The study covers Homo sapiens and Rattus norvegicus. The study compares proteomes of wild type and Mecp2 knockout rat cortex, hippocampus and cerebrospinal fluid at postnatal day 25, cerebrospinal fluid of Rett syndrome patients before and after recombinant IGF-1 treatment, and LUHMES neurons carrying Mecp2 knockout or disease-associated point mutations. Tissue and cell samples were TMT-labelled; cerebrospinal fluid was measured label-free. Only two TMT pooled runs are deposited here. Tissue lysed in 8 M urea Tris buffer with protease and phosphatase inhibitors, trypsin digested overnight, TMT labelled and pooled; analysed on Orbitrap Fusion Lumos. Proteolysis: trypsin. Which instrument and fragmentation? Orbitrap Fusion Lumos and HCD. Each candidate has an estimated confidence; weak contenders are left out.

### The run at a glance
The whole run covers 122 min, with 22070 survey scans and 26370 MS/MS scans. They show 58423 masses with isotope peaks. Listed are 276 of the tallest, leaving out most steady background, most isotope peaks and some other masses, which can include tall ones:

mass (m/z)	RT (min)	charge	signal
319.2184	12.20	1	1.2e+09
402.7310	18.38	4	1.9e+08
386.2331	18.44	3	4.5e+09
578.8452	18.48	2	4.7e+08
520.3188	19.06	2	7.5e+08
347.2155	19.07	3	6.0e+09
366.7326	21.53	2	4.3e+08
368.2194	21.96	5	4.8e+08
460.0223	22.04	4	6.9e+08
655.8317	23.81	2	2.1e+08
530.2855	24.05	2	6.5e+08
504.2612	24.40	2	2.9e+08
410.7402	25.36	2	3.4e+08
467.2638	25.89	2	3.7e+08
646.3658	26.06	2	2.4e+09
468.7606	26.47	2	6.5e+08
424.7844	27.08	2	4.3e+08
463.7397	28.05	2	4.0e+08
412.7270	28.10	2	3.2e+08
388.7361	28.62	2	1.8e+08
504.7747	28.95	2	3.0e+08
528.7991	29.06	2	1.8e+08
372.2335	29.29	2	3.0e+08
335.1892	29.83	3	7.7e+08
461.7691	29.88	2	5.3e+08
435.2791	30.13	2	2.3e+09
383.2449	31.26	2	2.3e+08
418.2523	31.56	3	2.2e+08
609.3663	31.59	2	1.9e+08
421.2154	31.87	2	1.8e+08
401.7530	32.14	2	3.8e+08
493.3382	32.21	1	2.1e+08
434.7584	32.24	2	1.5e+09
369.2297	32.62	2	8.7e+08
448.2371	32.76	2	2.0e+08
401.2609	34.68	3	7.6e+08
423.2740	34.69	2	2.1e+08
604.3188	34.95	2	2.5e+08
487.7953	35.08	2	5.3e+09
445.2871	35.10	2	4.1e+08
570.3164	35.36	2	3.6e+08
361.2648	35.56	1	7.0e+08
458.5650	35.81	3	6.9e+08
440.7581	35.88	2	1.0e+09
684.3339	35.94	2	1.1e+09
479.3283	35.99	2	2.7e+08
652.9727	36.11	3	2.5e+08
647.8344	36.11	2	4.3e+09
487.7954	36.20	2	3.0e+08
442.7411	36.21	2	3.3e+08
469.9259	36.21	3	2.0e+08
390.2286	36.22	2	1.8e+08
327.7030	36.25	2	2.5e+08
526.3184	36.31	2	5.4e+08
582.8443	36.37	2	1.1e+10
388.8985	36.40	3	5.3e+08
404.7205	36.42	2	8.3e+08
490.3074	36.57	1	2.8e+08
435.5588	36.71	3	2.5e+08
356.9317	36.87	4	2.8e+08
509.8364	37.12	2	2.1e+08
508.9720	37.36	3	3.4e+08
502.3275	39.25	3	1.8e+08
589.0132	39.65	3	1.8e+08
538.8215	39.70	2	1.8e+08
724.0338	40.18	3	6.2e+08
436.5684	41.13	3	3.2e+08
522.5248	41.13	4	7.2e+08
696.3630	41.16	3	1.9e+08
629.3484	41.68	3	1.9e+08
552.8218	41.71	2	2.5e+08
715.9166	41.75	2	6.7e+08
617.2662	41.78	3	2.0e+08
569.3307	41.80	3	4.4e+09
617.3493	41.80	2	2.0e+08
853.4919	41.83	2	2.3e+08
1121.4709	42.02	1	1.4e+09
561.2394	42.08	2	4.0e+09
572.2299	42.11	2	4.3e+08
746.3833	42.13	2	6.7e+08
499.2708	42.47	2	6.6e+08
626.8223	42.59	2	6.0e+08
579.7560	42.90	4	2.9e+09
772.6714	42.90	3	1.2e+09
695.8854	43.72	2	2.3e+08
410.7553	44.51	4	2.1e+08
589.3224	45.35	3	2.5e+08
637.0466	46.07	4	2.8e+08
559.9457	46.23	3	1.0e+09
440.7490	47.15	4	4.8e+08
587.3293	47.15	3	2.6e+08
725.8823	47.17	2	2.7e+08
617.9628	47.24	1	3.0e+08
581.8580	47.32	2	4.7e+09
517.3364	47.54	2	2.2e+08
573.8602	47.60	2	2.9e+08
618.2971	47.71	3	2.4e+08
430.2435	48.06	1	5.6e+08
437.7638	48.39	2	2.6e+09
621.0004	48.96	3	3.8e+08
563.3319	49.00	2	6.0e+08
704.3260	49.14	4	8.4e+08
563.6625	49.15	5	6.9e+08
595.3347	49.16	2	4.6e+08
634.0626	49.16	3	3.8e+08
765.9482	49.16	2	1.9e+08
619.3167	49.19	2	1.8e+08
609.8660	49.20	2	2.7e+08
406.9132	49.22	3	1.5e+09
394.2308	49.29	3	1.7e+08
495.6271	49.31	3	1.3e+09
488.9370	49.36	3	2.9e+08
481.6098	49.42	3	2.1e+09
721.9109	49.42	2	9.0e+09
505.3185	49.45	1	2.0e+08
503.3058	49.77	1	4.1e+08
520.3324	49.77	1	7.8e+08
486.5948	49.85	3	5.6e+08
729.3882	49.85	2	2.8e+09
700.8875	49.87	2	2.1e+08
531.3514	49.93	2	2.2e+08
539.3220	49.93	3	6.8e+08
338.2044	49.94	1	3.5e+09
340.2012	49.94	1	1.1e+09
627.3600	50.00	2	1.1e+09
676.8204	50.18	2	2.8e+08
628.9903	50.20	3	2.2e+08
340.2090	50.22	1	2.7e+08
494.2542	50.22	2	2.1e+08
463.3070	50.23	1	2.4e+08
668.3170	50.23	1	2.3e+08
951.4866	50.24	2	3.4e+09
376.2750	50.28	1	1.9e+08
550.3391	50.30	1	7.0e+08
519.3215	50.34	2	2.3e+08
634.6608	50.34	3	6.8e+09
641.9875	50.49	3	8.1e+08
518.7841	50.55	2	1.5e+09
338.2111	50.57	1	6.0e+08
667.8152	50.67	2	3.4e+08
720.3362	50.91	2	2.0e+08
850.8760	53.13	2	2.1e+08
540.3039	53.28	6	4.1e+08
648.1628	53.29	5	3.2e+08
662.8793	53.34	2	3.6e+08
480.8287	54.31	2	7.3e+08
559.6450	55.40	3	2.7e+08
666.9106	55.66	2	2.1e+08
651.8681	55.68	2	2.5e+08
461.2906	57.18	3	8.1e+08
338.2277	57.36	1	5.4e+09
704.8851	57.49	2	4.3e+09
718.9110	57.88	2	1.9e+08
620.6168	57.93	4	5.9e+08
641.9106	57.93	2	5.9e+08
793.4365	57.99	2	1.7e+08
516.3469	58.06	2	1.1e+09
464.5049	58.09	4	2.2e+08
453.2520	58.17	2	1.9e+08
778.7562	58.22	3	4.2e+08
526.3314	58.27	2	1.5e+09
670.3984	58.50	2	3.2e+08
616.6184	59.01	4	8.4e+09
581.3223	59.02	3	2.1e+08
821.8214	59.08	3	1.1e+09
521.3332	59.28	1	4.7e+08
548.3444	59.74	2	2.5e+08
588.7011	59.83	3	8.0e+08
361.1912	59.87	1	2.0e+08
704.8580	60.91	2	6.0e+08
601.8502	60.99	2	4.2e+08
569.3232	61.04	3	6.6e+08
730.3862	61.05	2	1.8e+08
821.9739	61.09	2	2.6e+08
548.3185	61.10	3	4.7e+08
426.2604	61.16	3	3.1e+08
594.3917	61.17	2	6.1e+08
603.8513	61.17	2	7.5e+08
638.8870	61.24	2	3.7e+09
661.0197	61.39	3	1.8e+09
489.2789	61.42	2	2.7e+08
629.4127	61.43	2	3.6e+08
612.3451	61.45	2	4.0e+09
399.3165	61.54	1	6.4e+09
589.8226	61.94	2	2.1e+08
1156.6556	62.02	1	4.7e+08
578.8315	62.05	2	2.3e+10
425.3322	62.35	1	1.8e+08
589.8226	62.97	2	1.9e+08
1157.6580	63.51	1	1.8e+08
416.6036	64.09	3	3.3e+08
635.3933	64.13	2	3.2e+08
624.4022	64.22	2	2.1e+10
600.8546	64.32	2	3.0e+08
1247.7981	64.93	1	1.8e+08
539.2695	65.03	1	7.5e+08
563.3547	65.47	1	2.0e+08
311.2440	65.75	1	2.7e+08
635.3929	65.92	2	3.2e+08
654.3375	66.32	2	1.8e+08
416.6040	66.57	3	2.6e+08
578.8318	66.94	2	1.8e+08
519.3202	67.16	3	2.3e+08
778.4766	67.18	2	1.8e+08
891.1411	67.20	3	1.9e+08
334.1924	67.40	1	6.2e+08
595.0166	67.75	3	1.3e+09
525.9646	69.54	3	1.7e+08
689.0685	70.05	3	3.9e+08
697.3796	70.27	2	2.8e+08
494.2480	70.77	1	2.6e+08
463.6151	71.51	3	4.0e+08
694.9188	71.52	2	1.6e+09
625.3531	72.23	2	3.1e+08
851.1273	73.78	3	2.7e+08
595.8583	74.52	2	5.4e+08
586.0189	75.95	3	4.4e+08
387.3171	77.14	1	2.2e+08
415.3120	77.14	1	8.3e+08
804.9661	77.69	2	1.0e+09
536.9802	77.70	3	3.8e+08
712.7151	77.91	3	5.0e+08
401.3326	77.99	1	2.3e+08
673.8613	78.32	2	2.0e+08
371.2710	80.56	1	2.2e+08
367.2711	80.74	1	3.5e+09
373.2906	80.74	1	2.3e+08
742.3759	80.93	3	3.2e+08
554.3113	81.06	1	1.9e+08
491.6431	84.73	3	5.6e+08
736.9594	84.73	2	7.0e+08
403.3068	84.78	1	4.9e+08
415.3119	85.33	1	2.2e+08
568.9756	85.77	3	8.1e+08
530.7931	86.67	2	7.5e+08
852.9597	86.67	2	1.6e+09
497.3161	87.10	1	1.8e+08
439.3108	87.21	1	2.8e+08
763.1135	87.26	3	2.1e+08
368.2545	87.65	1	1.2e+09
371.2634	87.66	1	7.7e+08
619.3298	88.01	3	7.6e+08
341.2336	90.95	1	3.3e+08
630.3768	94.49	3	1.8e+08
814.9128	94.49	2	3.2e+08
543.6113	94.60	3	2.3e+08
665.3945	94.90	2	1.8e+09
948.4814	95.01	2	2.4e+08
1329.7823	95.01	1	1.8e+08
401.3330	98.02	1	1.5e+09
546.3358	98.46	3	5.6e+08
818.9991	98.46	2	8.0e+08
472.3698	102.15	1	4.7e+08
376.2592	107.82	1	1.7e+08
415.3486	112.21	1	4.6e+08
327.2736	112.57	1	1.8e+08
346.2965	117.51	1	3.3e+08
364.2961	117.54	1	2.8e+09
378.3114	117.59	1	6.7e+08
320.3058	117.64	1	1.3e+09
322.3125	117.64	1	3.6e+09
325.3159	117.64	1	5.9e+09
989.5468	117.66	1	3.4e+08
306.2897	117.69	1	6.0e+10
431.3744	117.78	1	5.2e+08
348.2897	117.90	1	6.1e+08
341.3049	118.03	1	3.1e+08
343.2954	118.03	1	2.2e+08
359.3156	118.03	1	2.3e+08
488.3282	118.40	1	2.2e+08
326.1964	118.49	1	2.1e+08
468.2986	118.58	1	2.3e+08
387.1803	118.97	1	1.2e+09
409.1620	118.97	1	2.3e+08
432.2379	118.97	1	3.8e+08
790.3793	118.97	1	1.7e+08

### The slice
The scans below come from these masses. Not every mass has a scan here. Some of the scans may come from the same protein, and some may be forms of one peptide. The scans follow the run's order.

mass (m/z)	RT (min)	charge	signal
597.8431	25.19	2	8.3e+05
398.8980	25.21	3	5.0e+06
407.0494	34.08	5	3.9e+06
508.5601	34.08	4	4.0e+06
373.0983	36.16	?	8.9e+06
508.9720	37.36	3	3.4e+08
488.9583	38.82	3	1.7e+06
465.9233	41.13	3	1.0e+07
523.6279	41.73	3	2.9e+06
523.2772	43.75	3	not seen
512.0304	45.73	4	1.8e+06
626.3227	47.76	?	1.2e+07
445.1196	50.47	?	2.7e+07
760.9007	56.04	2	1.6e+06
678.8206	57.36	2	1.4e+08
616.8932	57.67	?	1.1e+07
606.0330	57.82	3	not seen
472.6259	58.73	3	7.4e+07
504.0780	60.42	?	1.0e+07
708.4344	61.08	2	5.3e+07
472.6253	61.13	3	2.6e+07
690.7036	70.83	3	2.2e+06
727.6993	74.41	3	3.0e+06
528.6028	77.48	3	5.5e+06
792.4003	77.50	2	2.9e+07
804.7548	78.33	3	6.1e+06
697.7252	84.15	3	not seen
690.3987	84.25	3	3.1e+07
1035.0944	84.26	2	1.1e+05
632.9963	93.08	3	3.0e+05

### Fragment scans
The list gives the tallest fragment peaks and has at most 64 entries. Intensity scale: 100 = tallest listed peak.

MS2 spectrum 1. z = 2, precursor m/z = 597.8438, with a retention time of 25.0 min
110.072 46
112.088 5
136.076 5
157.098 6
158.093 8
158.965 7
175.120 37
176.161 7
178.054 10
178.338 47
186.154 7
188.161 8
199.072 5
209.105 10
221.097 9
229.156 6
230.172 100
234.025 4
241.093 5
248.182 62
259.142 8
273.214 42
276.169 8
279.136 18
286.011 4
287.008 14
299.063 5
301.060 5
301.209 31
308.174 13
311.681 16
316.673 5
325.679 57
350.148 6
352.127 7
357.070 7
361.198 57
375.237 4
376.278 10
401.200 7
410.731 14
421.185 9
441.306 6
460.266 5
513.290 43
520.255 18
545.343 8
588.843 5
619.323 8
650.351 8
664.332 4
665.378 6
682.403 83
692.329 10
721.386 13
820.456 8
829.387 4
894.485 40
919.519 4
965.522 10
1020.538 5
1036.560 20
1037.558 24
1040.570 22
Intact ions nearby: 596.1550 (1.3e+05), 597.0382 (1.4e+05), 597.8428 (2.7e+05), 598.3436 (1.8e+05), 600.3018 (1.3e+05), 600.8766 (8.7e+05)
Top candidate: (+229.16)-APN(+0.98)HAVVTR [0.99]
From: Serotransferrin (TF, P02787, Homo sapiens)
Interpreted peaks:
| m/z | ion |
|---|---|
| 230.172 | intact tag |
| 682.403 | y6 |
| 325.679 | b4++ |
| 361.198 | b5++ |
| 110.072 | immonium H |
| 513.290 | b3 |
| 273.214 | a1 |
| 894.485 | y8 |
| 175.120 | y1 |
| 301.209 | b1 |
| 520.255 | internal PN(+0.98)HAV |
| 410.731 | b6++ |
| 721.386 | b5 |
| 308.174 | internal HAV |
| 209.105 | internal HA |
| 421.185 | internal PN(+0.98)HA |
| 619.323 | internal PN(+0.98)HAVV |
| 545.343 | y5 |
| 276.169 | y2 |
| 650.351 | b4 |
| 259.142 | y2-NH3 |
| 158.093 | y1-NH3 |
| 820.456 | b6 |
| 350.148 | internal PN(+0.98)H |
| 665.378 | y6-NH3 |
| 112.088 | immonium R-NH3 |
| 588.843 | precursor-H2O++ |
| 316.673 | b4-H2O++ |
| 460.266 | b7++ |
| 919.519 | b7 |
| 375.237 | y3 |

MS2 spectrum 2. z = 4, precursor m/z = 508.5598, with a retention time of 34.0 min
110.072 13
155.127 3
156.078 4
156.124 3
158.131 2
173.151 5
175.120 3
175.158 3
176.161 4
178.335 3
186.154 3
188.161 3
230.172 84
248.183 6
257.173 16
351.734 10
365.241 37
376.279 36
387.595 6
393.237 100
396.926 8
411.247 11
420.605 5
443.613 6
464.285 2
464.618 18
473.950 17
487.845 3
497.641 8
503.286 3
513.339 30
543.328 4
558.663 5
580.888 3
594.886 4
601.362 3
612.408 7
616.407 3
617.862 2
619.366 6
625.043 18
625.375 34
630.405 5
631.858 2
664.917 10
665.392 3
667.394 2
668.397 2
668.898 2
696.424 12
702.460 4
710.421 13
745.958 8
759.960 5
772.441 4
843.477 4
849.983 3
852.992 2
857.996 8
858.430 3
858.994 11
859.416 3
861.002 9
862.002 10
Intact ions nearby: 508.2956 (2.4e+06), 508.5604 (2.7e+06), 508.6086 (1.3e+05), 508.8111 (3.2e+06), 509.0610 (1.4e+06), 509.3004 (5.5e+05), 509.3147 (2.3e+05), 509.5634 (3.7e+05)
Top candidate: (+229.16)-K(+229.16)DK(+229.16)EAC(+57.02)VHK(+229.16) [0.99]
From: Serotransferrin (TF, P02787, Homo sapiens)
Interpreted peaks:
| m/z | ion |
|---|---|
| 230.172 | intact tag |
| 376.279 | y1 |
| 513.339 | y2 |
| 473.950 | b6+++ |
| 257.173 | y2++ |
| 710.421 | b6++ |
| 110.072 | immonium H |
| 351.734 | b2++ |
| 396.926 | b4+++ |
| 612.408 | y3 |
| 420.605 | b5+++ |
| 759.960 | b7++ |
| 630.405 | b5++ |
| 594.886 | b4++ |
| 702.460 | b2 |
| 843.477 | y5 |
| 772.441 | y4 |
| 665.392 | y7++ |

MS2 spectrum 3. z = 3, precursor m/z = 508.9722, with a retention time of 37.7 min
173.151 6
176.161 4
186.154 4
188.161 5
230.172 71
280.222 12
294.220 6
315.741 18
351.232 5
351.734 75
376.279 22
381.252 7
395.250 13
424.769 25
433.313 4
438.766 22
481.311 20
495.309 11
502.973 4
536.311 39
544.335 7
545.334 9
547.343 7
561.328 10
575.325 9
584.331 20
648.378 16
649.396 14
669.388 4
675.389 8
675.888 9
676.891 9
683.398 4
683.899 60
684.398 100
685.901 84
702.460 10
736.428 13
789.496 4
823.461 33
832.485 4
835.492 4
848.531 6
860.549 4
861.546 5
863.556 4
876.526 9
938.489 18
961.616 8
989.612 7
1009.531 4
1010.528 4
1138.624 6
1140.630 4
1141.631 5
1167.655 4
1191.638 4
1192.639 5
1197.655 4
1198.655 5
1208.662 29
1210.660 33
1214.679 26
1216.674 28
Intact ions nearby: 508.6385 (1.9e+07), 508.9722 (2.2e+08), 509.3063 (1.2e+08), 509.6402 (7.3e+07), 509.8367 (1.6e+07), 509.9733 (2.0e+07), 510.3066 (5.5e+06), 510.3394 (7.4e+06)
Top candidate: (+229.16)-K(+229.16)DSSLC(+57.02)K(+229.16) [0.99]
From: Serotransferrin (TF, P02787, Homo sapiens)
Interpreted peaks:
| m/z | ion |
|---|---|
| 351.734 | b2++ |
| 230.172 | intact tag |
| 536.311 | y2 |
| 823.461 | y5 |
| 438.766 | b4++ |
| 376.279 | y1 |
| 938.489 | y6 |
| 649.396 | y3 |
| 736.428 | y4 |
| 395.250 | b3++ |
| 495.309 | b5++ |
| 702.460 | b2 |
| 575.325 | b6++ |
| 876.526 | b4 |
| 961.616 | a5 |
| 989.612 | b5 |
| 294.220 | b1++ |
| 848.531 | a4 |
| 502.973 | precursor-H2O+++ |
| 789.496 | b3 |

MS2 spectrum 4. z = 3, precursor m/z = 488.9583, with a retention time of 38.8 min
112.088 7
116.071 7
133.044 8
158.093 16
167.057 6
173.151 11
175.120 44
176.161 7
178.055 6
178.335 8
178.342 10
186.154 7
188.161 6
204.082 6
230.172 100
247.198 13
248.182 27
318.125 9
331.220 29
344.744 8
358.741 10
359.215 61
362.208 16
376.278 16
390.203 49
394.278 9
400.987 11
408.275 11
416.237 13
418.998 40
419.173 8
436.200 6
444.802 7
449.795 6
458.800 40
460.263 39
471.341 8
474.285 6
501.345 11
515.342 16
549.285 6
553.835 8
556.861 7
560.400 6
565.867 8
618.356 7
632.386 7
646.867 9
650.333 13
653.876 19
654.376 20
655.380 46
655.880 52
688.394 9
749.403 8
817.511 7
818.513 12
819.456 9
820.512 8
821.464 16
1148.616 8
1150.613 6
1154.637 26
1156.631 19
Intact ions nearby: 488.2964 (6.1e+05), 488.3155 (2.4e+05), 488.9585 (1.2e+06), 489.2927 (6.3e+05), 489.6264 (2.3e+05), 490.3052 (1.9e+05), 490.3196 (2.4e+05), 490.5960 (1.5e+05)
Top candidate: (+229.16)-EK(+229.16)VTITC(+57.02)R [0.50]; alternatively (+229.16)-EK(+229.16)VTLTC(+57.02)R [0.50]
From: Immunoglobulin kappa variable 6D-21 (IGKV6D-21, A0A0A0MT36, Homo sapiens) (or a close relative)
Interpreted peaks for the first candidate:
| m/z | ion |
|---|---|
| 230.172 | intact tag |
| 359.215 | b1 |
| 175.120 | y1 |
| 458.800 | b4++ |
| 331.220 | a1 |
| 515.342 | b5++ |
| 158.093 | y1-NH3 |
| 650.333 | y5 |
| 408.275 | b3++ |
| 358.741 | b2++ |
| 318.125 | y2-NH3 |
| 133.044 | immonium C(cam) |
| 565.867 | b6++ |
| 553.835 | y7++ |
| 419.173 | y3-NH3 |
| 749.403 | y6 |
| 112.088 | immonium R-NH3 |
| 556.861 | b6-H2O++ |
| 436.200 | y3 |
| 549.285 | y4 |
| 449.795 | b4-H2O++ |

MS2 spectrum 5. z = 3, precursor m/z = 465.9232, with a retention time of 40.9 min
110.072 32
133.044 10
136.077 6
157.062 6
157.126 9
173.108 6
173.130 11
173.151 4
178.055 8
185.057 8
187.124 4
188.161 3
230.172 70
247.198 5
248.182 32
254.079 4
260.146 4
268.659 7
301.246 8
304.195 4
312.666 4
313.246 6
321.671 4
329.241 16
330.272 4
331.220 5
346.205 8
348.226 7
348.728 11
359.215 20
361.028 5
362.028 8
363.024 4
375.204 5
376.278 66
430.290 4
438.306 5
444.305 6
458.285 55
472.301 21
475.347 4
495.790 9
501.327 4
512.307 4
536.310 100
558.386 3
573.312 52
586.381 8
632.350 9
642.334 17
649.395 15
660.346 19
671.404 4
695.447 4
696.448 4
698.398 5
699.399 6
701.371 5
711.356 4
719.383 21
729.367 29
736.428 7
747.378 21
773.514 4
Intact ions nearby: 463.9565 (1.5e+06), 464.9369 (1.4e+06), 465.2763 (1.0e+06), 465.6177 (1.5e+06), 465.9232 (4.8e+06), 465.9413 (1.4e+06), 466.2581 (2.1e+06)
Against scan 3, this peptide measures about 129.15 Da lighter. Shared peaks include scan 3's y1, y2, y3 and y4. Moved by the same mass: that scan's b2 to 573.312, b3 to 660.346, b4 to 747.378.
Top candidate: (+229.16)-K(+100.02)DSSLC(+57.02)K(+229.16) [0.90]
From: Serotransferrin (TF, P02787, Homo sapiens)
Interpreted peaks:
| m/z | ion |
|---|---|
| 536.310 | y2 |
| 230.172 | intact tag |
| 376.278 | y1 |
| 458.285 | b1 |
| 573.312 | b2 |
| 729.367 | b4-H2O |
| 719.383 | a4 |
| 747.378 | b4 |
| 660.346 | b3 |
| 642.334 | b3-H2O |
| 649.395 | y3 |
| 133.044 | immonium C(cam) |
| 632.350 | a3 |
| 736.428 | y4 |
| 268.659 | y2++ |
| 260.146 | y2-NH3++ |
| 321.671 | b3-H2O++ |
| 430.290 | a1 |

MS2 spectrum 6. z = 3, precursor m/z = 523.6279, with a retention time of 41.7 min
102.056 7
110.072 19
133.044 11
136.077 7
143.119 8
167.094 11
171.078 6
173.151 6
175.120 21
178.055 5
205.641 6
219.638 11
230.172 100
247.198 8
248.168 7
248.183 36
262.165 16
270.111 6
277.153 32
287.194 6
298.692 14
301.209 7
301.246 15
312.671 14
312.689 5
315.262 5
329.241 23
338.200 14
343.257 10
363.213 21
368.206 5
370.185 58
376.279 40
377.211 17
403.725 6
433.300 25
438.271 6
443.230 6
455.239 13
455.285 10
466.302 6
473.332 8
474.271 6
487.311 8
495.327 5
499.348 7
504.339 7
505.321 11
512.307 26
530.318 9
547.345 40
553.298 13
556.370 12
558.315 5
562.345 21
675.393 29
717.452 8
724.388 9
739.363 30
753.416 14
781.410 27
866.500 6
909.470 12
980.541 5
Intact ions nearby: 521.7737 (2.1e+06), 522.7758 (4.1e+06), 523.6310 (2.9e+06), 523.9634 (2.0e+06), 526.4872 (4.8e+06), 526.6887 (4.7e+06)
Top candidate: (+229.16)-AHDADLGINGK(+229.16) [0.90]
From: Protocadherin-12 (PCDH12, Q9NPG4, Homo sapiens)
Interpreted peaks:
| m/z | ion |
|---|---|
| 230.172 | intact tag |
| 370.185 | b5++ |
| 547.345 | y3 |
| 376.279 | y1 |
| 277.153 | b3++ |
| 739.363 | b5 |
| 433.300 | y2 |
| 110.072 | immonium H |
| 312.671 | b4++ |
| 553.298 | b3 |
| 455.239 | b7++ |
| 909.470 | b7 |
| 219.638 | b2++ |
| 530.318 | y3-NH3 |
| 717.452 | y5 |
| 301.209 | b1 |
| 438.271 | b2 |

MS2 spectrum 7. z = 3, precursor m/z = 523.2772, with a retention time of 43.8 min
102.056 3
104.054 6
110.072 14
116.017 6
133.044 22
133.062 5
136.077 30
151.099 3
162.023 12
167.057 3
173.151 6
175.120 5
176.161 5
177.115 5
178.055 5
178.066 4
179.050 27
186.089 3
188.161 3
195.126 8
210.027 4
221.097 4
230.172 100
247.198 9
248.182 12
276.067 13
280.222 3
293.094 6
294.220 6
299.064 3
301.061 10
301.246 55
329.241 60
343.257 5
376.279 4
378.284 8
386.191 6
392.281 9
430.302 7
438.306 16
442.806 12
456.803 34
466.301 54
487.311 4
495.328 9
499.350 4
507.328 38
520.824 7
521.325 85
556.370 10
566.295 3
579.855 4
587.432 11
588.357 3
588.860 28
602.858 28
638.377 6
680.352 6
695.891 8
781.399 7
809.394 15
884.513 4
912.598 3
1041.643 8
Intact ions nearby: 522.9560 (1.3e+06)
Top candidate: (+229.16)-K(+229.16)PVEEYANC(+57.02) [0.99]
From: Serotransferrin (TF, P02787, Homo sapiens)
Interpreted peaks:
| m/z | ion |
|---|---|
| 230.172 | intact tag |
| 521.325 | b5++ |
| 456.803 | b4++ |
| 136.077 | immonium Y |
| 602.858 | b6++ |
| 179.050 | y1 |
| 133.044 | immonium C(cam) |
| 276.067 | y2-NH3 |
| 587.432 | b1 |
| 392.281 | b3++ |
| 1041.643 | b5 |
| 638.377 | b7++ |
| 294.220 | b1++ |
| 293.094 | y2 |
| 102.056 | immonium E |
| 912.598 | b4 |

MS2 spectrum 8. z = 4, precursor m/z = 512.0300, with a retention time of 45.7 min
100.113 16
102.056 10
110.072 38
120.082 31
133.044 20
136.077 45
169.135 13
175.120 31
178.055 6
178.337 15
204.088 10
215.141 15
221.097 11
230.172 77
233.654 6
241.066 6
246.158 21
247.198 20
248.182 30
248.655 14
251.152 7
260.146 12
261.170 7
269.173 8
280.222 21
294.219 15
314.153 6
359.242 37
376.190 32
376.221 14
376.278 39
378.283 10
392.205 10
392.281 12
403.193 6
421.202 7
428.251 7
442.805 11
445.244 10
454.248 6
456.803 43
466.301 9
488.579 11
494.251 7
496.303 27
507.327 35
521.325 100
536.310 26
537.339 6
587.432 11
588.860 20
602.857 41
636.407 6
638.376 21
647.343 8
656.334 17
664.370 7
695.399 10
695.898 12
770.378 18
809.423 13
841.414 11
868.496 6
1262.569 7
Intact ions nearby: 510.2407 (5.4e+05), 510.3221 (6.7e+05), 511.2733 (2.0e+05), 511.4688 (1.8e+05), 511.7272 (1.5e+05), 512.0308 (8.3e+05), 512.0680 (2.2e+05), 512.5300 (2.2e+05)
Against scan 7, the neutral mass is about 477.28 Da heavier. Recurring here: that scan's b1, b1++, b3++, b4++, b5++, b6++ and b7++. Shifted by that mass: that scan's y1 to 656.334 (y5 here), y2 to 770.378 (y6 here).
Top candidate: (+229.16)-K(+229.16)PVEEYANC(+57.02)HLAR [0.99]
From: Serotransferrin (TF, P02787, Homo sapiens)
Interpreted peaks:
| m/z | ion |
|---|---|
| 521.325 | b5++ |
| 230.172 | intact tag |
| 136.077 | immonium Y |
| 456.803 | b4++ |
| 602.857 | b6++ |
| 110.072 | immonium H |
| 359.242 | y3 |
| 175.120 | y1 |
| 496.303 | y4 |
| 638.376 | b7++ |
| 246.158 | y2 |
| 133.044 | immonium C(cam) |
| 770.378 | y6 |
| 656.334 | y5 |
| 294.219 | b1++ |
| 248.655 | y4++ |
| 392.281 | b3++ |
| 695.898 | b8++ iso1 |
| 841.414 | y7 |
| 587.432 | b1 |
| 695.399 | b8++ |
| 102.056 | immonium E |
| 1262.569 | y10 |
| 251.152 | internal HL |

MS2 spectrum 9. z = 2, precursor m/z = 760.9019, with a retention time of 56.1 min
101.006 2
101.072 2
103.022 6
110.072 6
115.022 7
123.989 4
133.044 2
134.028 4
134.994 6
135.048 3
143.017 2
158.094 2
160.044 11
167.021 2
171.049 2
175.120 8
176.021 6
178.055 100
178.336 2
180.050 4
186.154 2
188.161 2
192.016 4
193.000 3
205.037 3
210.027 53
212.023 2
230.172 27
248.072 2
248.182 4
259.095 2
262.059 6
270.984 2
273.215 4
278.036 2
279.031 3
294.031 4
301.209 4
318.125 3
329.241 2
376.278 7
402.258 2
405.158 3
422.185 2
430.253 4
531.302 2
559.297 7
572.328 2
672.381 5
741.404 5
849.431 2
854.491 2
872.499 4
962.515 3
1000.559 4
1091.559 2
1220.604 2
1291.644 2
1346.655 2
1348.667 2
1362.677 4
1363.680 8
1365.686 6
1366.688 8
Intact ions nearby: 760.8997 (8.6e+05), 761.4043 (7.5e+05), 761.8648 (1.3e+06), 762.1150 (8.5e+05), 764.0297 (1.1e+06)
Top candidate: (+229.16)-AEELSIQVSC(+57.02)R [0.99]
From: Lymphatic vessel endothelial hyaluronic acid receptor 1 (LYVE1, Q9Y5Y7, Homo sapiens)
Interpreted peaks:
| m/z | ion |
|---|---|
| 230.172 | intact tag |
| 175.120 | y1 |
| 559.297 | b3 |
| 741.404 | b5-H2O |
| 672.381 | b4 |
| 430.253 | b2 |
| 273.215 | a1 |
| 301.209 | b1 |
| 872.499 | b6 |
| 1000.559 | b7 |
| 962.515 | y8 |
| 318.125 | y2-NH3 |
| 405.158 | y3-NH3 |
| 531.302 | a3 |
| 1091.559 | y9 |
| 402.258 | a2 |
| 849.431 | y7 |
| 422.185 | y3 |
| 158.094 | y1-NH3 |
| 854.491 | b6-H2O |
| 133.044 | immonium C(cam) |
| 101.072 | immonium Q |
| 1220.604 | y10 |

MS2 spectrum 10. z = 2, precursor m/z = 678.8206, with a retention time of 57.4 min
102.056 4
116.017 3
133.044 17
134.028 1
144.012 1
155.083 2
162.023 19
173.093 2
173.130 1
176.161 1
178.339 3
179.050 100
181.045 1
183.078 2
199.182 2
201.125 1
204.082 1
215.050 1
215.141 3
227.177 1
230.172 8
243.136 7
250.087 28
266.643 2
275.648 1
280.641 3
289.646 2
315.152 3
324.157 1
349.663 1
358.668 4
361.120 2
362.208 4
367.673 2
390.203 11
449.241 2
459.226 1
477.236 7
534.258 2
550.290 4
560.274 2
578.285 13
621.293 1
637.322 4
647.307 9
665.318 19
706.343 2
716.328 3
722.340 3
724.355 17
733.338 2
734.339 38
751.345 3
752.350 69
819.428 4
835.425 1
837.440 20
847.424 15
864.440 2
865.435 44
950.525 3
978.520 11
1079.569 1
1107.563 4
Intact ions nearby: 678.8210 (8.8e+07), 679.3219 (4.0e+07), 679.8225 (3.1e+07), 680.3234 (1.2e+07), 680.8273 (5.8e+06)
Top candidate: (+229.16)-C(+57.02)STSSLLEAC(+57.02) [0.99]
From: Serotransferrin (TF, P02787, Homo sapiens)
Interpreted peaks:
| m/z | ion |
|---|---|
| 179.050 | y1 |
| 752.350 | b5 |
| 865.435 | b6 |
| 734.339 | b5-H2O |
| 250.087 | y2 |
| 837.440 | a6 |
| 665.318 | b4 |
| 724.355 | a5 |
| 133.044 | immonium C(cam) |
| 847.424 | b6-H2O |
| 578.285 | b3 |
| 390.203 | b1 |
| 978.520 | b7 |
| 647.307 | b4-H2O |
| 230.172 | intact tag |
| 477.236 | b2 |
| 243.136 | internal LE |
| 550.290 | a3 |
| 1107.563 | b8 |
| 102.056 | immonium E |
| 362.208 | a1 |
| 637.322 | a4 |
| 215.141 | internal LE-CO |
| 950.525 | a7 |
| 449.241 | a2 |
| 560.274 | b3-H2O |
| 361.120 | y3-H2O |
| 199.182 | internal LL-CO |
| 173.130 | internal SL-CO |
| 227.177 | internal LL |
| 1079.569 | a8 |
| 201.125 | internal SL |
| 459.226 | b2-H2O |

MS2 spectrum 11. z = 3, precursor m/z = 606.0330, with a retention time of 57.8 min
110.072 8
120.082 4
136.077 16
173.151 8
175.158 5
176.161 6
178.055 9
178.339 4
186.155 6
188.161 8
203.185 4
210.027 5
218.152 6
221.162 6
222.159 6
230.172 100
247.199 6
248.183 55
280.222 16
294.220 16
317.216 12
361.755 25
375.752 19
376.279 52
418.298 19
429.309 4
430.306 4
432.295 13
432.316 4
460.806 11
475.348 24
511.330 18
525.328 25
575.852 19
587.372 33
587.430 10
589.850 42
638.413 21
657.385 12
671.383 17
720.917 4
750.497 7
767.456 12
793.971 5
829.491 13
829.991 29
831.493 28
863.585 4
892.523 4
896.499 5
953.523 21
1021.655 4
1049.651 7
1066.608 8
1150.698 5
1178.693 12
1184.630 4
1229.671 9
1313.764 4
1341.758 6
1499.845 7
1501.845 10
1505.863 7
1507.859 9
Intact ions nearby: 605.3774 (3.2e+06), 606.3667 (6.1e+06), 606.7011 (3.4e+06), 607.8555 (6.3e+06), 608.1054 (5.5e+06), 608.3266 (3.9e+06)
Top candidate: (+229.16)-K(+229.16)YLGEEYVK(+229.16) [0.99]
From: Serotransferrin (TF, P02787, Homo sapiens)
Interpreted peaks:
| m/z | ion |
|---|---|
| 230.172 | intact tag |
| 376.279 | y1 |
| 589.850 | b6++ |
| 525.328 | b5++ |
| 475.348 | y2 |
| 953.523 | y6 |
| 638.413 | y3 |
| 375.752 | b2++ |
| 671.383 | b7++ |
| 136.077 | immonium Y |
| 294.220 | b1++ |
| 432.295 | b3++ |
| 1178.693 | b6 |
| 767.456 | y4 |
| 460.806 | b4++ |
| 587.430 | b1 |
| 1229.671 | y8 |
| 1066.608 | y7 |
| 1049.651 | b5 |
| 750.497 | b2 |
| 1341.758 | b7 |
| 1150.698 | a6 |
| 896.499 | y5 |
| 1313.764 | a7 |
| 1021.655 | a5 |
| 720.917 | b8++ |
| 863.585 | b3 |

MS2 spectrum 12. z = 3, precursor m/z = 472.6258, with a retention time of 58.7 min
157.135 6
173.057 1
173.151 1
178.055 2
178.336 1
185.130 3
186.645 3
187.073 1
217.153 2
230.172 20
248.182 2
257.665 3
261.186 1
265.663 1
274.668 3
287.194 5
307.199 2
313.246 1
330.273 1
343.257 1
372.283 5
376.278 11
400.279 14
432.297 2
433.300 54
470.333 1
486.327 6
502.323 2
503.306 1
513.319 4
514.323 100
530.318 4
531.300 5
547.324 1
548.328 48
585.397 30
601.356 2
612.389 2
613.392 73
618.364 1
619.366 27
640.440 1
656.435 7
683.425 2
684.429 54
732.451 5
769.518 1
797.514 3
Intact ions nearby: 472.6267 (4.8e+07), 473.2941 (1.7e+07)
Top candidate: (+229.16)-GLNVAEVQK(+229.16) [0.99]
From: Slit homolog 1 protein (SLIT1, O75093, Homo sapiens)
Interpreted peaks:
| m/z | ion |
|---|---|
| 514.323 | b3 |
| 613.392 | b4 |
| 684.429 | b5 |
| 585.397 | y3-H2O |
| 230.172 | intact tag |
| 400.279 | b2 |
| 376.278 | y1 |
| 656.435 | a5 |
| 486.327 | a3 |
| 287.194 | b1 |
| 372.283 | a2 |
| 732.451 | y4 |

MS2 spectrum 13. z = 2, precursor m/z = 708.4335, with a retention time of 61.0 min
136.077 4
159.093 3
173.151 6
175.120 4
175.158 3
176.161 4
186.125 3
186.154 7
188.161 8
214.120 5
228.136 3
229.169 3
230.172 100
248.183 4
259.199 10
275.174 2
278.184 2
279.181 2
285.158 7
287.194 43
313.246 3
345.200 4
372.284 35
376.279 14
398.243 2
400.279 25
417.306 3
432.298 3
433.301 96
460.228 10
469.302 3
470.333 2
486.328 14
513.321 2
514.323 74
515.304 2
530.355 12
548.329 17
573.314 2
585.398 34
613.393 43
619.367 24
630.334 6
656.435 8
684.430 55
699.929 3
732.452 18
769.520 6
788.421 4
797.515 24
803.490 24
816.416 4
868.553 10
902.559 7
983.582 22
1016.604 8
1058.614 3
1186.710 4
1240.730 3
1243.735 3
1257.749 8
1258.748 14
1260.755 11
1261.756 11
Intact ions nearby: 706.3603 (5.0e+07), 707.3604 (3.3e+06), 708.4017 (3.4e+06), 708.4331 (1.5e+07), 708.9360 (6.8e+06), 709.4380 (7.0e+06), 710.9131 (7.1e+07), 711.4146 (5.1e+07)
Same neutral mass as scan 12, in a different charge state, but 2 min later. The peaks in common include that scan's b1, b2, b3, b4, b5, y1 and y4.
Top candidate: (+229.16)-GLNVAEVQK(+229.16) [0.99]
From: Slit homolog 1 protein (SLIT1, O75093, Homo sapiens)
Interpreted peaks:
| m/z | ion |
|---|---|
| 230.172 | intact tag |
| 514.323 | b3 |
| 684.430 | b5 |
| 613.393 | b4 |
| 287.194 | b1 |
| 372.284 | a2 |
| 585.398 | y3-H2O |
| 400.279 | b2 |
| 803.490 | y5 |
| 732.452 | y4 |
| 376.279 | y1 |
| 486.328 | a3 |
| 259.199 | a1 |
| 1016.604 | y7 |
| 656.435 | a5 |
| 285.158 | internal NVA |
| 902.559 | y6 |
| 214.120 | internal NV |
| 228.136 | internal LN |
| 186.125 | internal NV-CO |
| 699.929 | precursor-NH3++ |
| 398.243 | internal LNVA |

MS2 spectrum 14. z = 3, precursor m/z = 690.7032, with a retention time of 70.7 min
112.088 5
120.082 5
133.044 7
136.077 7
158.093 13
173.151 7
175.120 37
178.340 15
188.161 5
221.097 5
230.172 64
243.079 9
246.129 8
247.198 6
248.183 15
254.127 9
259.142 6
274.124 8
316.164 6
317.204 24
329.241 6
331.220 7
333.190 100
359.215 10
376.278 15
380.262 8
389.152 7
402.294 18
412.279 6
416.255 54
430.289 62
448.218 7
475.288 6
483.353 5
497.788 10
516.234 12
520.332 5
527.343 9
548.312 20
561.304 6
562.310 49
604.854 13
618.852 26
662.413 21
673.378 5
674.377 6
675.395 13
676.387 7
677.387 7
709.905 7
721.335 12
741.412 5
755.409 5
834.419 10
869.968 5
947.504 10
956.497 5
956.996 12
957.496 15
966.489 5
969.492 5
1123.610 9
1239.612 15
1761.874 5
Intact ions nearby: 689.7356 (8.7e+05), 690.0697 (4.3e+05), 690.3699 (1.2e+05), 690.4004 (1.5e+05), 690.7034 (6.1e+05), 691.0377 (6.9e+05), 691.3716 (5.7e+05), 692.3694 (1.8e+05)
Top candidate: (+229.16)-EK(+229.16)DYELLC(+57.02)LDGTR [0.99]
From: Serotransferrin (TF, P02787, Homo sapiens)
Interpreted peaks:
| m/z | ion |
|---|---|
| 333.190 | y3 |
| 230.172 | intact tag |
| 416.255 | b3++ |
| 562.310 | b5++ |
| 175.120 | y1 |
| 618.852 | b6++ |
| 1239.612 | y10 |
| 158.093 | y1-NH3 |
| 675.395 | b7++ |
| 721.335 | y6 |
| 947.504 | y8 |
| 834.419 | y7 |
| 497.788 | b4++ |
| 359.215 | b1 |
| 1123.610 | b5 |
| 246.129 | internal LC(+57.02)-CO |
| 274.124 | internal LC(+57.02) |
| 133.044 | immonium C(cam) |
| 331.220 | a1 |
| 448.218 | y4 |
| 136.077 | immonium Y |
| 389.152 | internal C(+57.02)LD |
| 259.142 | y2-NH3 |
| 561.304 | y5 |
| 316.164 | y3-NH3 |
| 755.409 | b8++ |
| 112.088 | immonium R-NH3 |

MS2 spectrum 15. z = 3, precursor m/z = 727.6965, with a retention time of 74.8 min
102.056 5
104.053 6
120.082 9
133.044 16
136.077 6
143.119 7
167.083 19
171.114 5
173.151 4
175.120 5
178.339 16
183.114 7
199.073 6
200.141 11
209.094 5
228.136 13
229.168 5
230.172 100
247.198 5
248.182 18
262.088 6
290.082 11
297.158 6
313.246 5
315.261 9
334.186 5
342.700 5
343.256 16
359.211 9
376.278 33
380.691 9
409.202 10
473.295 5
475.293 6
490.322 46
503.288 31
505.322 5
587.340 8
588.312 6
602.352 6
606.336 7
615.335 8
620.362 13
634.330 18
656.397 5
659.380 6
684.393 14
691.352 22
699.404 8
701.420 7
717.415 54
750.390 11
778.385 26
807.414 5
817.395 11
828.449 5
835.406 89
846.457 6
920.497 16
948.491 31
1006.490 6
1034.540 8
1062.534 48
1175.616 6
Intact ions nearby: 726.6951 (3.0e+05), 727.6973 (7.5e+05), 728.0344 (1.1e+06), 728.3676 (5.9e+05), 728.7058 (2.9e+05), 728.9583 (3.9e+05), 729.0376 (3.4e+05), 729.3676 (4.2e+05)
Top candidate: (+229.16)-LC(+57.02)MGSGLNLC(+57.02)EP(+15.99)NNK(+229.16) [0.35]
From: Serotransferrin (TF, P02787, Homo sapiens), if the peptide is right
Interpreted peaks:
| m/z | ion |
|---|---|
| 230.172 | intact tag |
| 835.406 | b6 |
| 717.415 | y4 |
| 1062.534 | b8 |
| 490.322 | y2 |
| 376.278 | y1 |
| 503.288 | b2 |
| 948.491 | b7 |
| 778.385 | b5 |
| 691.352 | b4 |
| 634.330 | b3 |
| 920.497 | a7 |
| 343.256 | b1 |
| 133.044 | immonium C(cam) |
| 228.136 | internal LN |
| 750.390 | a5 |
| 200.141 | internal LN-CO |
| 817.395 | b6-H2O |
| 290.082 | internal C(+57.02)E |
| 359.211 | y4++ |
| 315.261 | a1 |
| 587.340 | y3-NH3 |
| 1034.540 | a8 |
| 699.404 | y4-H2O |
| 606.336 | a3 |
| 143.119 | internal GL-CO |
| 1006.490 | y6 |
| 846.457 | y5 |
| 1175.616 | b9 |
| 475.293 | a2 |
| 104.053 | immonium M |
| 262.088 | internal C(+57.02)E-CO |
| 807.414 | a6 |
| 102.056 | immonium E |
| 171.114 | internal GL |
| 828.449 | y5-H2O |
| 473.295 | y2-NH3 |

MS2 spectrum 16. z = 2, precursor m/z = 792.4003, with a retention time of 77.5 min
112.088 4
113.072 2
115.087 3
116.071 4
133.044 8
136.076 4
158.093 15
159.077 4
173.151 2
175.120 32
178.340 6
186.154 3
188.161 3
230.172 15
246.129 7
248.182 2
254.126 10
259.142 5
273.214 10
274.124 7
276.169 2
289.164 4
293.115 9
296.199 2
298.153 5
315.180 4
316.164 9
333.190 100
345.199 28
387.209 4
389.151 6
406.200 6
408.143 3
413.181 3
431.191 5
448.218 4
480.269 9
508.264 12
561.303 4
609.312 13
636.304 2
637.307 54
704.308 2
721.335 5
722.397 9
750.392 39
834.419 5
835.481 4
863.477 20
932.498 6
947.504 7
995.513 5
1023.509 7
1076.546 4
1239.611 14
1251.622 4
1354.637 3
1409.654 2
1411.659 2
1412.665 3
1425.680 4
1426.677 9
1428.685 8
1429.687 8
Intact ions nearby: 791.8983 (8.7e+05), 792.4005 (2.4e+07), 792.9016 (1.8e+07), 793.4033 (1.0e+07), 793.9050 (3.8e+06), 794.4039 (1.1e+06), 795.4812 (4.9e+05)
Compared with scan 14, this peptide measures about 486.30 Da lighter. The peaks in common include scan 14's y1, y3, y4, y5, y6, y7, y8 and y10. Shifted by that mass: scan 14's b5 to 637.307 (b3 here).
Top candidate: (+229.16)-DYELLC(+57.02)LDGTR [0.99]
From: Serotransferrin (TF, P02787, Homo sapiens)
Interpreted peaks:
| m/z | ion |
|---|---|
| 333.190 | y3 |
| 637.307 | b3 |
| 750.392 | b4 |
| 175.120 | y1 |
| 345.199 | b1 |
| 863.477 | b5 |
| 230.172 | intact tag |
| 158.093 | y1-NH3 |
| 1239.611 | y10 |
| 609.312 | a3 |
| 508.264 | b2 |
| 480.269 | a2 |
| 293.115 | internal YE |
| 722.397 | a4 |
| 316.164 | y3-NH3 |
| 133.044 | immonium C(cam) |
| 947.504 | y8 |
| 246.129 | internal LC(+57.02)-CO |
| 1023.509 | b6 |
| 274.124 | internal LC(+57.02) |
| 406.200 | internal YEL |
| 389.151 | internal C(+57.02)LD |
| 431.191 | y4-NH3 |
| 721.335 | y6 |
| 995.513 | a6 |
| 259.142 | y2-NH3 |
| 834.419 | y7 |
| 561.303 | y5 |
| 1251.622 | b8 |
| 448.218 | y4 |
| 315.180 | y3-H2O |
| 136.076 | immonium Y |
| 159.077 | internal GT |
| 1076.546 | y9 |
| 112.088 | immonium R-NH3 |
| 387.209 | internal LLC(+57.02) |
| 835.481 | a5 |
| 704.308 | y6-NH3 |
| 276.169 | y2 |

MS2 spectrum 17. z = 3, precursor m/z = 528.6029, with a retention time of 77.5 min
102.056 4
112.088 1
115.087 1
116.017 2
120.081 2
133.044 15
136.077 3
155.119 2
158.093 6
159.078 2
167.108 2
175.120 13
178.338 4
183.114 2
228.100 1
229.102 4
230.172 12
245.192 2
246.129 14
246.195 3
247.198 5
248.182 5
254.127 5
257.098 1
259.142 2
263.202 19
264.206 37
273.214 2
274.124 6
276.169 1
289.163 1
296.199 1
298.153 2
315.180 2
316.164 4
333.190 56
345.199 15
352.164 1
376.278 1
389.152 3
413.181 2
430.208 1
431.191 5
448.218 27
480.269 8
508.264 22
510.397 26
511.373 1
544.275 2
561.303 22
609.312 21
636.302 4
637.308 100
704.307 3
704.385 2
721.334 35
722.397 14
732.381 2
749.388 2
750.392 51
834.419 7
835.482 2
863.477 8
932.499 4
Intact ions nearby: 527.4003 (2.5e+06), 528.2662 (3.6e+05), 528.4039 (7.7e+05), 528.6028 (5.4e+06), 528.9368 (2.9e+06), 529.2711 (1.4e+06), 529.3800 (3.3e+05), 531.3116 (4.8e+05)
The same neutral mass as scan 16, in a different charge state and at about the same time. Shared peaks include that scan's b5, y1, y2, y3, y4, y5, y6 and y7.
Top candidate: (+229.16)-DYELLC(+57.02)LDGTR [0.99]
From: Serotransferrin (TF, P02787, Homo sapiens)
Interpreted peaks:
| m/z | ion |
|---|---|
| 637.308 | b3 |
| 333.190 | y3 |
| 750.392 | b4 |
| 721.334 | y6 |
| 448.218 | y4 |
| 561.303 | y5 |
| 508.264 | b2 |
| 609.312 | a3 |
| 133.044 | immonium C(cam) |
| 345.199 | b1 |
| 246.129 | internal LC(+57.02)-CO |
| 722.397 | a4 |
| 175.120 | y1 |
| 230.172 | intact tag |
| 863.477 | b5 |
| 480.269 | a2 |
| 834.419 | y7 |
| 158.093 | y1-NH3 |
| 274.124 | internal LC(+57.02) |
| 431.191 | y4-NH3 |
| 102.056 | immonium E |
| 316.164 | y3-NH3 |
| 136.077 | immonium Y |
| 389.152 | internal C(+57.02)LD |
| 704.307 | y6-NH3 |
| 259.142 | y2-NH3 |
| 835.482 | a5 |
| 732.381 | b4-H2O |
| 315.180 | y3-H2O |
| 159.078 | internal GT |
| 544.275 | y5-NH3 |
| 112.088 | immonium R-NH3 |
| 276.169 | y2 |
| 430.208 | y4-H2O |
| 352.164 | y6-H2O++ |

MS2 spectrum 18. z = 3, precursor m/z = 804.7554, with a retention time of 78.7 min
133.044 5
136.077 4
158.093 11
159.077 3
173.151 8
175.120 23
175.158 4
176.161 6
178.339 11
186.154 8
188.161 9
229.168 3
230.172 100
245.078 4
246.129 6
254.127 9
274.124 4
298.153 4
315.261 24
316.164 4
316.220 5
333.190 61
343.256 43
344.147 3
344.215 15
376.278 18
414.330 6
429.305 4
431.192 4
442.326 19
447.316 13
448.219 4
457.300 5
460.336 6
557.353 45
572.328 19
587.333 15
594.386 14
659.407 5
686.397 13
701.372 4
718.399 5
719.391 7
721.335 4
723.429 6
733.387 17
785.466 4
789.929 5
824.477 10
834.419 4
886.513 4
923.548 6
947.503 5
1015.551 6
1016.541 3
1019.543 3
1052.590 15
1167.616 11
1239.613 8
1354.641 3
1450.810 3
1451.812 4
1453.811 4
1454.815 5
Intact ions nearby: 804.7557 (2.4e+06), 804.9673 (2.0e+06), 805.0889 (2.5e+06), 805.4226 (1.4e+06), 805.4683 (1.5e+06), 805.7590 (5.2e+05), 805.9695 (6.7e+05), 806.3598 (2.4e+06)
Against scan 14, this peptide measures about 342.16 Da heavier. Shared peaks include that scan's y1, y3, y4, y6, y7, y8 and y10. Moved by the same mass, divided by the ion's charge: that scan's b1 to 701.372 (b4 here), b3++ to 587.333 (b6++ here), b5++ to 733.387 (b8++ here), b6++ to 789.929 (b9++ here).
Top candidate: (+229.16)-NLN(+0.98)EK(+229.16)DYELLC(+57.02)LDGTR [0.99]
From: Serotransferrin (TF, P02787, Homo sapiens)
Interpreted peaks:
| m/z | ion |
|---|---|
| 230.172 | intact tag |
| 333.190 | y3 |
| 175.120 | y1 |
| 572.328 | b3 |
| 733.387 | b8++ |
| 344.215 | b1 |
| 587.333 | b6++ |
| 158.093 | y1-NH3 |
| 1239.613 | y10 |
| 457.300 | b2 |
| 316.220 | a1 |
| 947.503 | y8 |
| 789.929 | b9++ |
| 133.044 | immonium C(cam) |
| 136.077 | immonium Y |
| 834.419 | y7 |
| 701.372 | b4 |
| 721.335 | y6 |
| 429.305 | a2 |
| 316.164 | y3-NH3 |
| 431.192 | y4-NH3 |
| 448.219 | y4 |
| 1354.641 | y11 |

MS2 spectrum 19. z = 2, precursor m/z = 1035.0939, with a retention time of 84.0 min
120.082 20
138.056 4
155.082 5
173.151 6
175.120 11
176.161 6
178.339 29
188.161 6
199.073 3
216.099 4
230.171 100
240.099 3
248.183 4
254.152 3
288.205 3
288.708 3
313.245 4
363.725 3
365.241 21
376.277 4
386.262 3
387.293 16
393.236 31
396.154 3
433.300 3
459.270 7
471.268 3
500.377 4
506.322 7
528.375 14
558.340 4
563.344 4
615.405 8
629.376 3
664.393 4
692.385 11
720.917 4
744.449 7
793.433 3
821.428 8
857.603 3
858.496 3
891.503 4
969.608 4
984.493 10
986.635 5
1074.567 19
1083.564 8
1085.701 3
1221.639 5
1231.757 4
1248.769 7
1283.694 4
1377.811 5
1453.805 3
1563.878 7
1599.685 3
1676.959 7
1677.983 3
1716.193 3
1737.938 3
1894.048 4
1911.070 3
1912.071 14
Top candidate: (+229.16)-YLGEEYVK(+229.16)AVGNLR [0.99]
From: Serotransferrin (TF, P02787, Homo sapiens)
Interpreted peaks:
| m/z | ion |
|---|---|
| 230.171 | intact tag |
| 393.236 | b1 |
| 365.241 | a1 |
| 528.375 | internal VK(+229.16)A |
| 175.120 | y1 |
| 692.385 | b4 |
| 984.493 | b6 |
| 1083.564 | b7 |
| 821.428 | b5 |
| 1563.878 | y12 |
| 459.270 | y4 |
| 506.322 | b2 |
| 1248.769 | y9 |
| 1676.959 | y13 |
| 986.635 | y7 |
| 1377.811 | y10 |
| 969.608 | y7-NH3 |
| 720.917 | b8++ |
| 558.340 | y5 |
| 563.344 | b3 |
| 664.393 | a4 |
| 891.503 | b12++ |
| 793.433 | a5 |
| 1085.701 | y8 |
| 629.376 | y6 |
| 288.205 | y2 |

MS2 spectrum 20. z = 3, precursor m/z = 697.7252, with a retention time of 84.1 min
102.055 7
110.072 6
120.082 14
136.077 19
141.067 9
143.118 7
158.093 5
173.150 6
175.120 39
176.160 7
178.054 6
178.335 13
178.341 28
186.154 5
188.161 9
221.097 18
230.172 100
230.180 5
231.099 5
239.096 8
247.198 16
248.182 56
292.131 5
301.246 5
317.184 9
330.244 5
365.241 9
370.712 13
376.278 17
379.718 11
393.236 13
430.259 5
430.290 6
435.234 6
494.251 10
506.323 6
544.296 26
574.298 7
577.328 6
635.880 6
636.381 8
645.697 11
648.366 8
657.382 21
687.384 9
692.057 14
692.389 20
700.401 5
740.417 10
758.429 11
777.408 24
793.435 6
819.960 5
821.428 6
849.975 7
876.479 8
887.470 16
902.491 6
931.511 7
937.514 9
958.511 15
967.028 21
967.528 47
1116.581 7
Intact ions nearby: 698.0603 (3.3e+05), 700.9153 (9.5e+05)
Top candidate: unknown

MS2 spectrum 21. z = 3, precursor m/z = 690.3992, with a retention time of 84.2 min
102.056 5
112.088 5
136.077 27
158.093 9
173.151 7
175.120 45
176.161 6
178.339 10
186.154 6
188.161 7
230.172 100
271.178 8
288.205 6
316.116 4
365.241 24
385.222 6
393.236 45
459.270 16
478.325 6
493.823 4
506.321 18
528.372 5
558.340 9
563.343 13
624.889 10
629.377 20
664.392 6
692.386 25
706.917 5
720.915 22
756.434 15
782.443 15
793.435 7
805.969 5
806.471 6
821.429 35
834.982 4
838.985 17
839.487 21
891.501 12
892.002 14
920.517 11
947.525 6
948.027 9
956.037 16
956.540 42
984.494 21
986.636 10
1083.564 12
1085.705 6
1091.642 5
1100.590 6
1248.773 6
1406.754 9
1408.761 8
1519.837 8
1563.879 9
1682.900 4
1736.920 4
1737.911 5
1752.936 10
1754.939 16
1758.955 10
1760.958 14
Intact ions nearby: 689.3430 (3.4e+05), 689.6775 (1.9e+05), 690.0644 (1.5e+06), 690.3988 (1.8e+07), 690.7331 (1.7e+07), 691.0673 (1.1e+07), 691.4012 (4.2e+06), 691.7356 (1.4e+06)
The same neutral mass as scan 19, at another charge and at about the same time. The peaks in common include scan 19's y2, y4, y5, y6, y7, y8, y9 and y12.
Top candidate: (+229.16)-YLGEEYVK(+229.16)AVGNLR [0.99]
From: Serotransferrin (TF, P02787, Homo sapiens)
Interpreted peaks:
| m/z | ion |
|---|---|
| 230.172 | intact tag |
| 393.236 | b1 |
| 175.120 | y1 |
| 821.429 | b5 |
| 136.077 | immonium Y |
| 692.386 | b4 |
| 365.241 | a1 |
| 720.915 | b8++ |
| 839.487 | y13++ iso1 |
| 984.494 | b6 |
| 629.377 | y6 |
| 506.321 | b2 |
| 838.985 | y13++ |
| 459.270 | y4 |
| 782.443 | y12++ |
| 756.434 | b9++ |
| 892.002 | b12++ iso1 |
| 563.343 | b3 |
| 1083.564 | b7 |
| 891.501 | b12++ |
| 624.889 | y9++ |
| 986.636 | y7 |
| 558.340 | y5 |
| 1563.879 | y12 |
| 158.093 | y1-NH3 |
| 271.178 | y2-NH3 |
| 793.435 | a5 |
| 478.325 | a2 |
| 288.205 | y2 |
| 664.392 | a4 |
| 806.471 | b10++ iso1 |
| 385.222 | y3-NH3 |
| 1085.705 | y8 |
| 1248.773 | y9 |
| 102.056 | immonium E |
| 112.088 | immonium R-NH3 |
| 528.372 | internal VK(+229.16)A |
| 805.969 | b10++ |
| 493.823 | y7++ |
| 316.116 | internal GEE |

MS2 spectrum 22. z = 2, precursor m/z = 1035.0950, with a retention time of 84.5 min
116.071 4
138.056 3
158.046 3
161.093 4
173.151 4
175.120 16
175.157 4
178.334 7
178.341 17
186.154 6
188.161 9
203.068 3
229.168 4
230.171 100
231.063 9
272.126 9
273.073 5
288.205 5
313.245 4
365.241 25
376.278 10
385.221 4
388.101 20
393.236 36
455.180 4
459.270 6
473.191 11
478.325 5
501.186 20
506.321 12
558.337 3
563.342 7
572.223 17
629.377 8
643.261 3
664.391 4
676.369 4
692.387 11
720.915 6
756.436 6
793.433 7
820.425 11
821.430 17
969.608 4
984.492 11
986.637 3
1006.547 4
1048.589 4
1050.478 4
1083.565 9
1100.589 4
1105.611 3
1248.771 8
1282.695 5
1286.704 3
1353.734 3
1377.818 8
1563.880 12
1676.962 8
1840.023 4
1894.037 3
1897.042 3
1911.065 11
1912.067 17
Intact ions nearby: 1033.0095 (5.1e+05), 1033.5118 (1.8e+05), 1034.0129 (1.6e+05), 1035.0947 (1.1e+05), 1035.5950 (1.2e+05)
The same neutral mass as scan 21, in a different charge state and at about the same time. Shared peaks include that scan's y1, y2, y4, y5, y6, y7, y9 and y12.
Top candidate: (+229.16)-YLGEEYVK(+229.16)AVGNLR [0.99]
From: Serotransferrin (TF, P02787, Homo sapiens)
Interpreted peaks:
| m/z | ion |
|---|---|
| 230.171 | intact tag |
| 393.236 | b1 |
| 365.241 | a1 |
| 821.430 | b5 |
| 175.120 | y1 |
| 1563.880 | y12 |
| 506.321 | b2 |
| 984.492 | b6 |
| 692.387 | b4 |
| 1083.565 | b7 |
| 1676.962 | y13 |
| 1248.771 | y9 |
| 629.377 | y6 |
| 1377.818 | y10 |
| 563.342 | b3 |
| 793.433 | a5 |
| 459.270 | y4 |
| 720.915 | b8++ |
| 756.436 | b9++ |
| 478.325 | a2 |
| 288.205 | y2 |
| 385.221 | y3-NH3 |
| 969.608 | y7-NH3 |
| 664.391 | a4 |
| 986.637 | y7 |
| 558.337 | y5 |

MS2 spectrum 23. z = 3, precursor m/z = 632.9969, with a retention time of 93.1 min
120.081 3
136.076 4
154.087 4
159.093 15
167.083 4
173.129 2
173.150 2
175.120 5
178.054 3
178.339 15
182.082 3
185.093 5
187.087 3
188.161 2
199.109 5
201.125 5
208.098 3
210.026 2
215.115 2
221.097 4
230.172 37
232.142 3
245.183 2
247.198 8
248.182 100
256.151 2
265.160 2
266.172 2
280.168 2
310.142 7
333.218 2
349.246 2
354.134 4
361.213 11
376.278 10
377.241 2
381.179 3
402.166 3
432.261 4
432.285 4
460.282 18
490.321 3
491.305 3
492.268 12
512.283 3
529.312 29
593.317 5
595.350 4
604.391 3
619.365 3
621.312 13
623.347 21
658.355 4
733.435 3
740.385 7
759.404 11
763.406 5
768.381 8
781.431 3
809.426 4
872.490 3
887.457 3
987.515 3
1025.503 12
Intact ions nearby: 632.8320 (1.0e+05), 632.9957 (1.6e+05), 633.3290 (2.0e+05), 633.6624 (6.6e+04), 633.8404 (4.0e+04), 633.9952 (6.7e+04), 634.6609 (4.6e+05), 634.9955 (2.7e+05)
Top candidate: (+229.16)-MVYWTDITEPSIGR [0.99]
From: Nidogen-1 (NID1, P14543, Homo sapiens)
Interpreted peaks:
| m/z | ion |
|---|---|
| 230.172 | intact tag |
| 529.312 | y5 |
| 623.347 | b3 |
| 460.282 | b2 |
| 159.093 | immonium W |
| 1025.503 | b6 |
| 361.213 | b1 |
| 759.404 | y7 |
| 175.120 | y1 |
| 809.426 | b4 |
| 595.350 | a3 |
| 136.076 | immonium Y |
| 658.355 | y6 |
| 432.261 | y4 |
| 432.285 | a2 |
| 512.283 | y5-NH3 |
| 987.515 | y9 |
| 872.490 | y8 |
| 232.142 | y2 |
| 781.431 | a4 |
| 256.151 | y5-H2O++ |
| 333.218 | a1 |
| 265.160 | y5++ |
| 215.115 | y2-NH3 |

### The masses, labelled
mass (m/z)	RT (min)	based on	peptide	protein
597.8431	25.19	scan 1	(+229.16)-APN(+0.98)HAVVTR	TF
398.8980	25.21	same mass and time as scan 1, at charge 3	(+229.16)-APN(+0.98)HAVVTR	TF
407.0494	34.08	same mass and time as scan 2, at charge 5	(+229.16)-K(+229.16)DK(+229.16)EAC(+57.02)VHK(+229.16)	TF
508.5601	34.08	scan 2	(+229.16)-K(+229.16)DK(+229.16)EAC(+57.02)VHK(+229.16)	TF
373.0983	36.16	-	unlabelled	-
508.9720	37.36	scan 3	(+229.16)-K(+229.16)DSSLC(+57.02)K(+229.16)	TF
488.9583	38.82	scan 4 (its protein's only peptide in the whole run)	(+229.16)-EK(+229.16)VTITC(+57.02)R (I or L uncertain)	IGKV6D-21 (or a close relative) (rests on one peptide)
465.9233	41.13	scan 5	(+229.16)-K(+100.02)DSSLC(+57.02)K(+229.16)	TF
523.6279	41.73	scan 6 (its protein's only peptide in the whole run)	(+229.16)-AHDADLGINGK(+229.16)	PCDH12 (rests on one peptide)
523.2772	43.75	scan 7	(+229.16)-K(+229.16)PVEEYANC(+57.02)	TF
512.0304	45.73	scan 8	(+229.16)-K(+229.16)PVEEYANC(+57.02)HLAR	TF
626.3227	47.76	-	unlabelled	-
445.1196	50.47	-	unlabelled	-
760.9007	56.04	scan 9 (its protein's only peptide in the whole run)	(+229.16)-AEELSIQVSC(+57.02)R	LYVE1 (rests on one peptide)
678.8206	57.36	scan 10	(+229.16)-C(+57.02)STSSLLEAC(+57.02)	TF
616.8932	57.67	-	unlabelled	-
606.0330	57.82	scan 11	(+229.16)-K(+229.16)YLGEEYVK(+229.16)	TF
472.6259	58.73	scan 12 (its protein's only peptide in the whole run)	(+229.16)-GLNVAEVQK(+229.16)	SLIT1 (rests on one peptide)
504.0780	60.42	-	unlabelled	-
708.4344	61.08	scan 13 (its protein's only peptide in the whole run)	(+229.16)-GLNVAEVQK(+229.16)	SLIT1 (rests on one peptide)
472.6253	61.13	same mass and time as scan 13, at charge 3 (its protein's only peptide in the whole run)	(+229.16)-GLNVAEVQK(+229.16)	SLIT1 (rests on one peptide)
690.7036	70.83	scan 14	(+229.16)-EK(+229.16)DYELLC(+57.02)LDGTR	TF
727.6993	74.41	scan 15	(+229.16)-LC(+57.02)MGSGLNLC(+57.02)EP(+15.99)NNK(+229.16) (only a guess)	TF, if the peptide is right
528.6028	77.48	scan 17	(+229.16)-DYELLC(+57.02)LDGTR	TF
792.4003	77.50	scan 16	(+229.16)-DYELLC(+57.02)LDGTR	TF
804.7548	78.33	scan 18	(+229.16)-NLN(+0.98)EK(+229.16)DYELLC(+57.02)LDGTR	TF
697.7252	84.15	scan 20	unlabelled	-
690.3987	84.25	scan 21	(+229.16)-YLGEEYVK(+229.16)AVGNLR	TF
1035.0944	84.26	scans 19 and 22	(+229.16)-YLGEEYVK(+229.16)AVGNLR	TF
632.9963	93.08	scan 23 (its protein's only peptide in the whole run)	(+229.16)-MVYWTDITEPSIGR	NID1 (rests on one peptide)

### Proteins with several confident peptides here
- Scans 1, 2, 3, 5, 7, 8, 10, 11, 14, 16, 17, 18, 19, 21 and 22: 11 peptides of Serotransferrin (TF, P02787, Homo sapiens). These scans cover residues 509-515, 572-618, 668-682 and 684-693 of its 698 residues. Scan 15 may belong here too.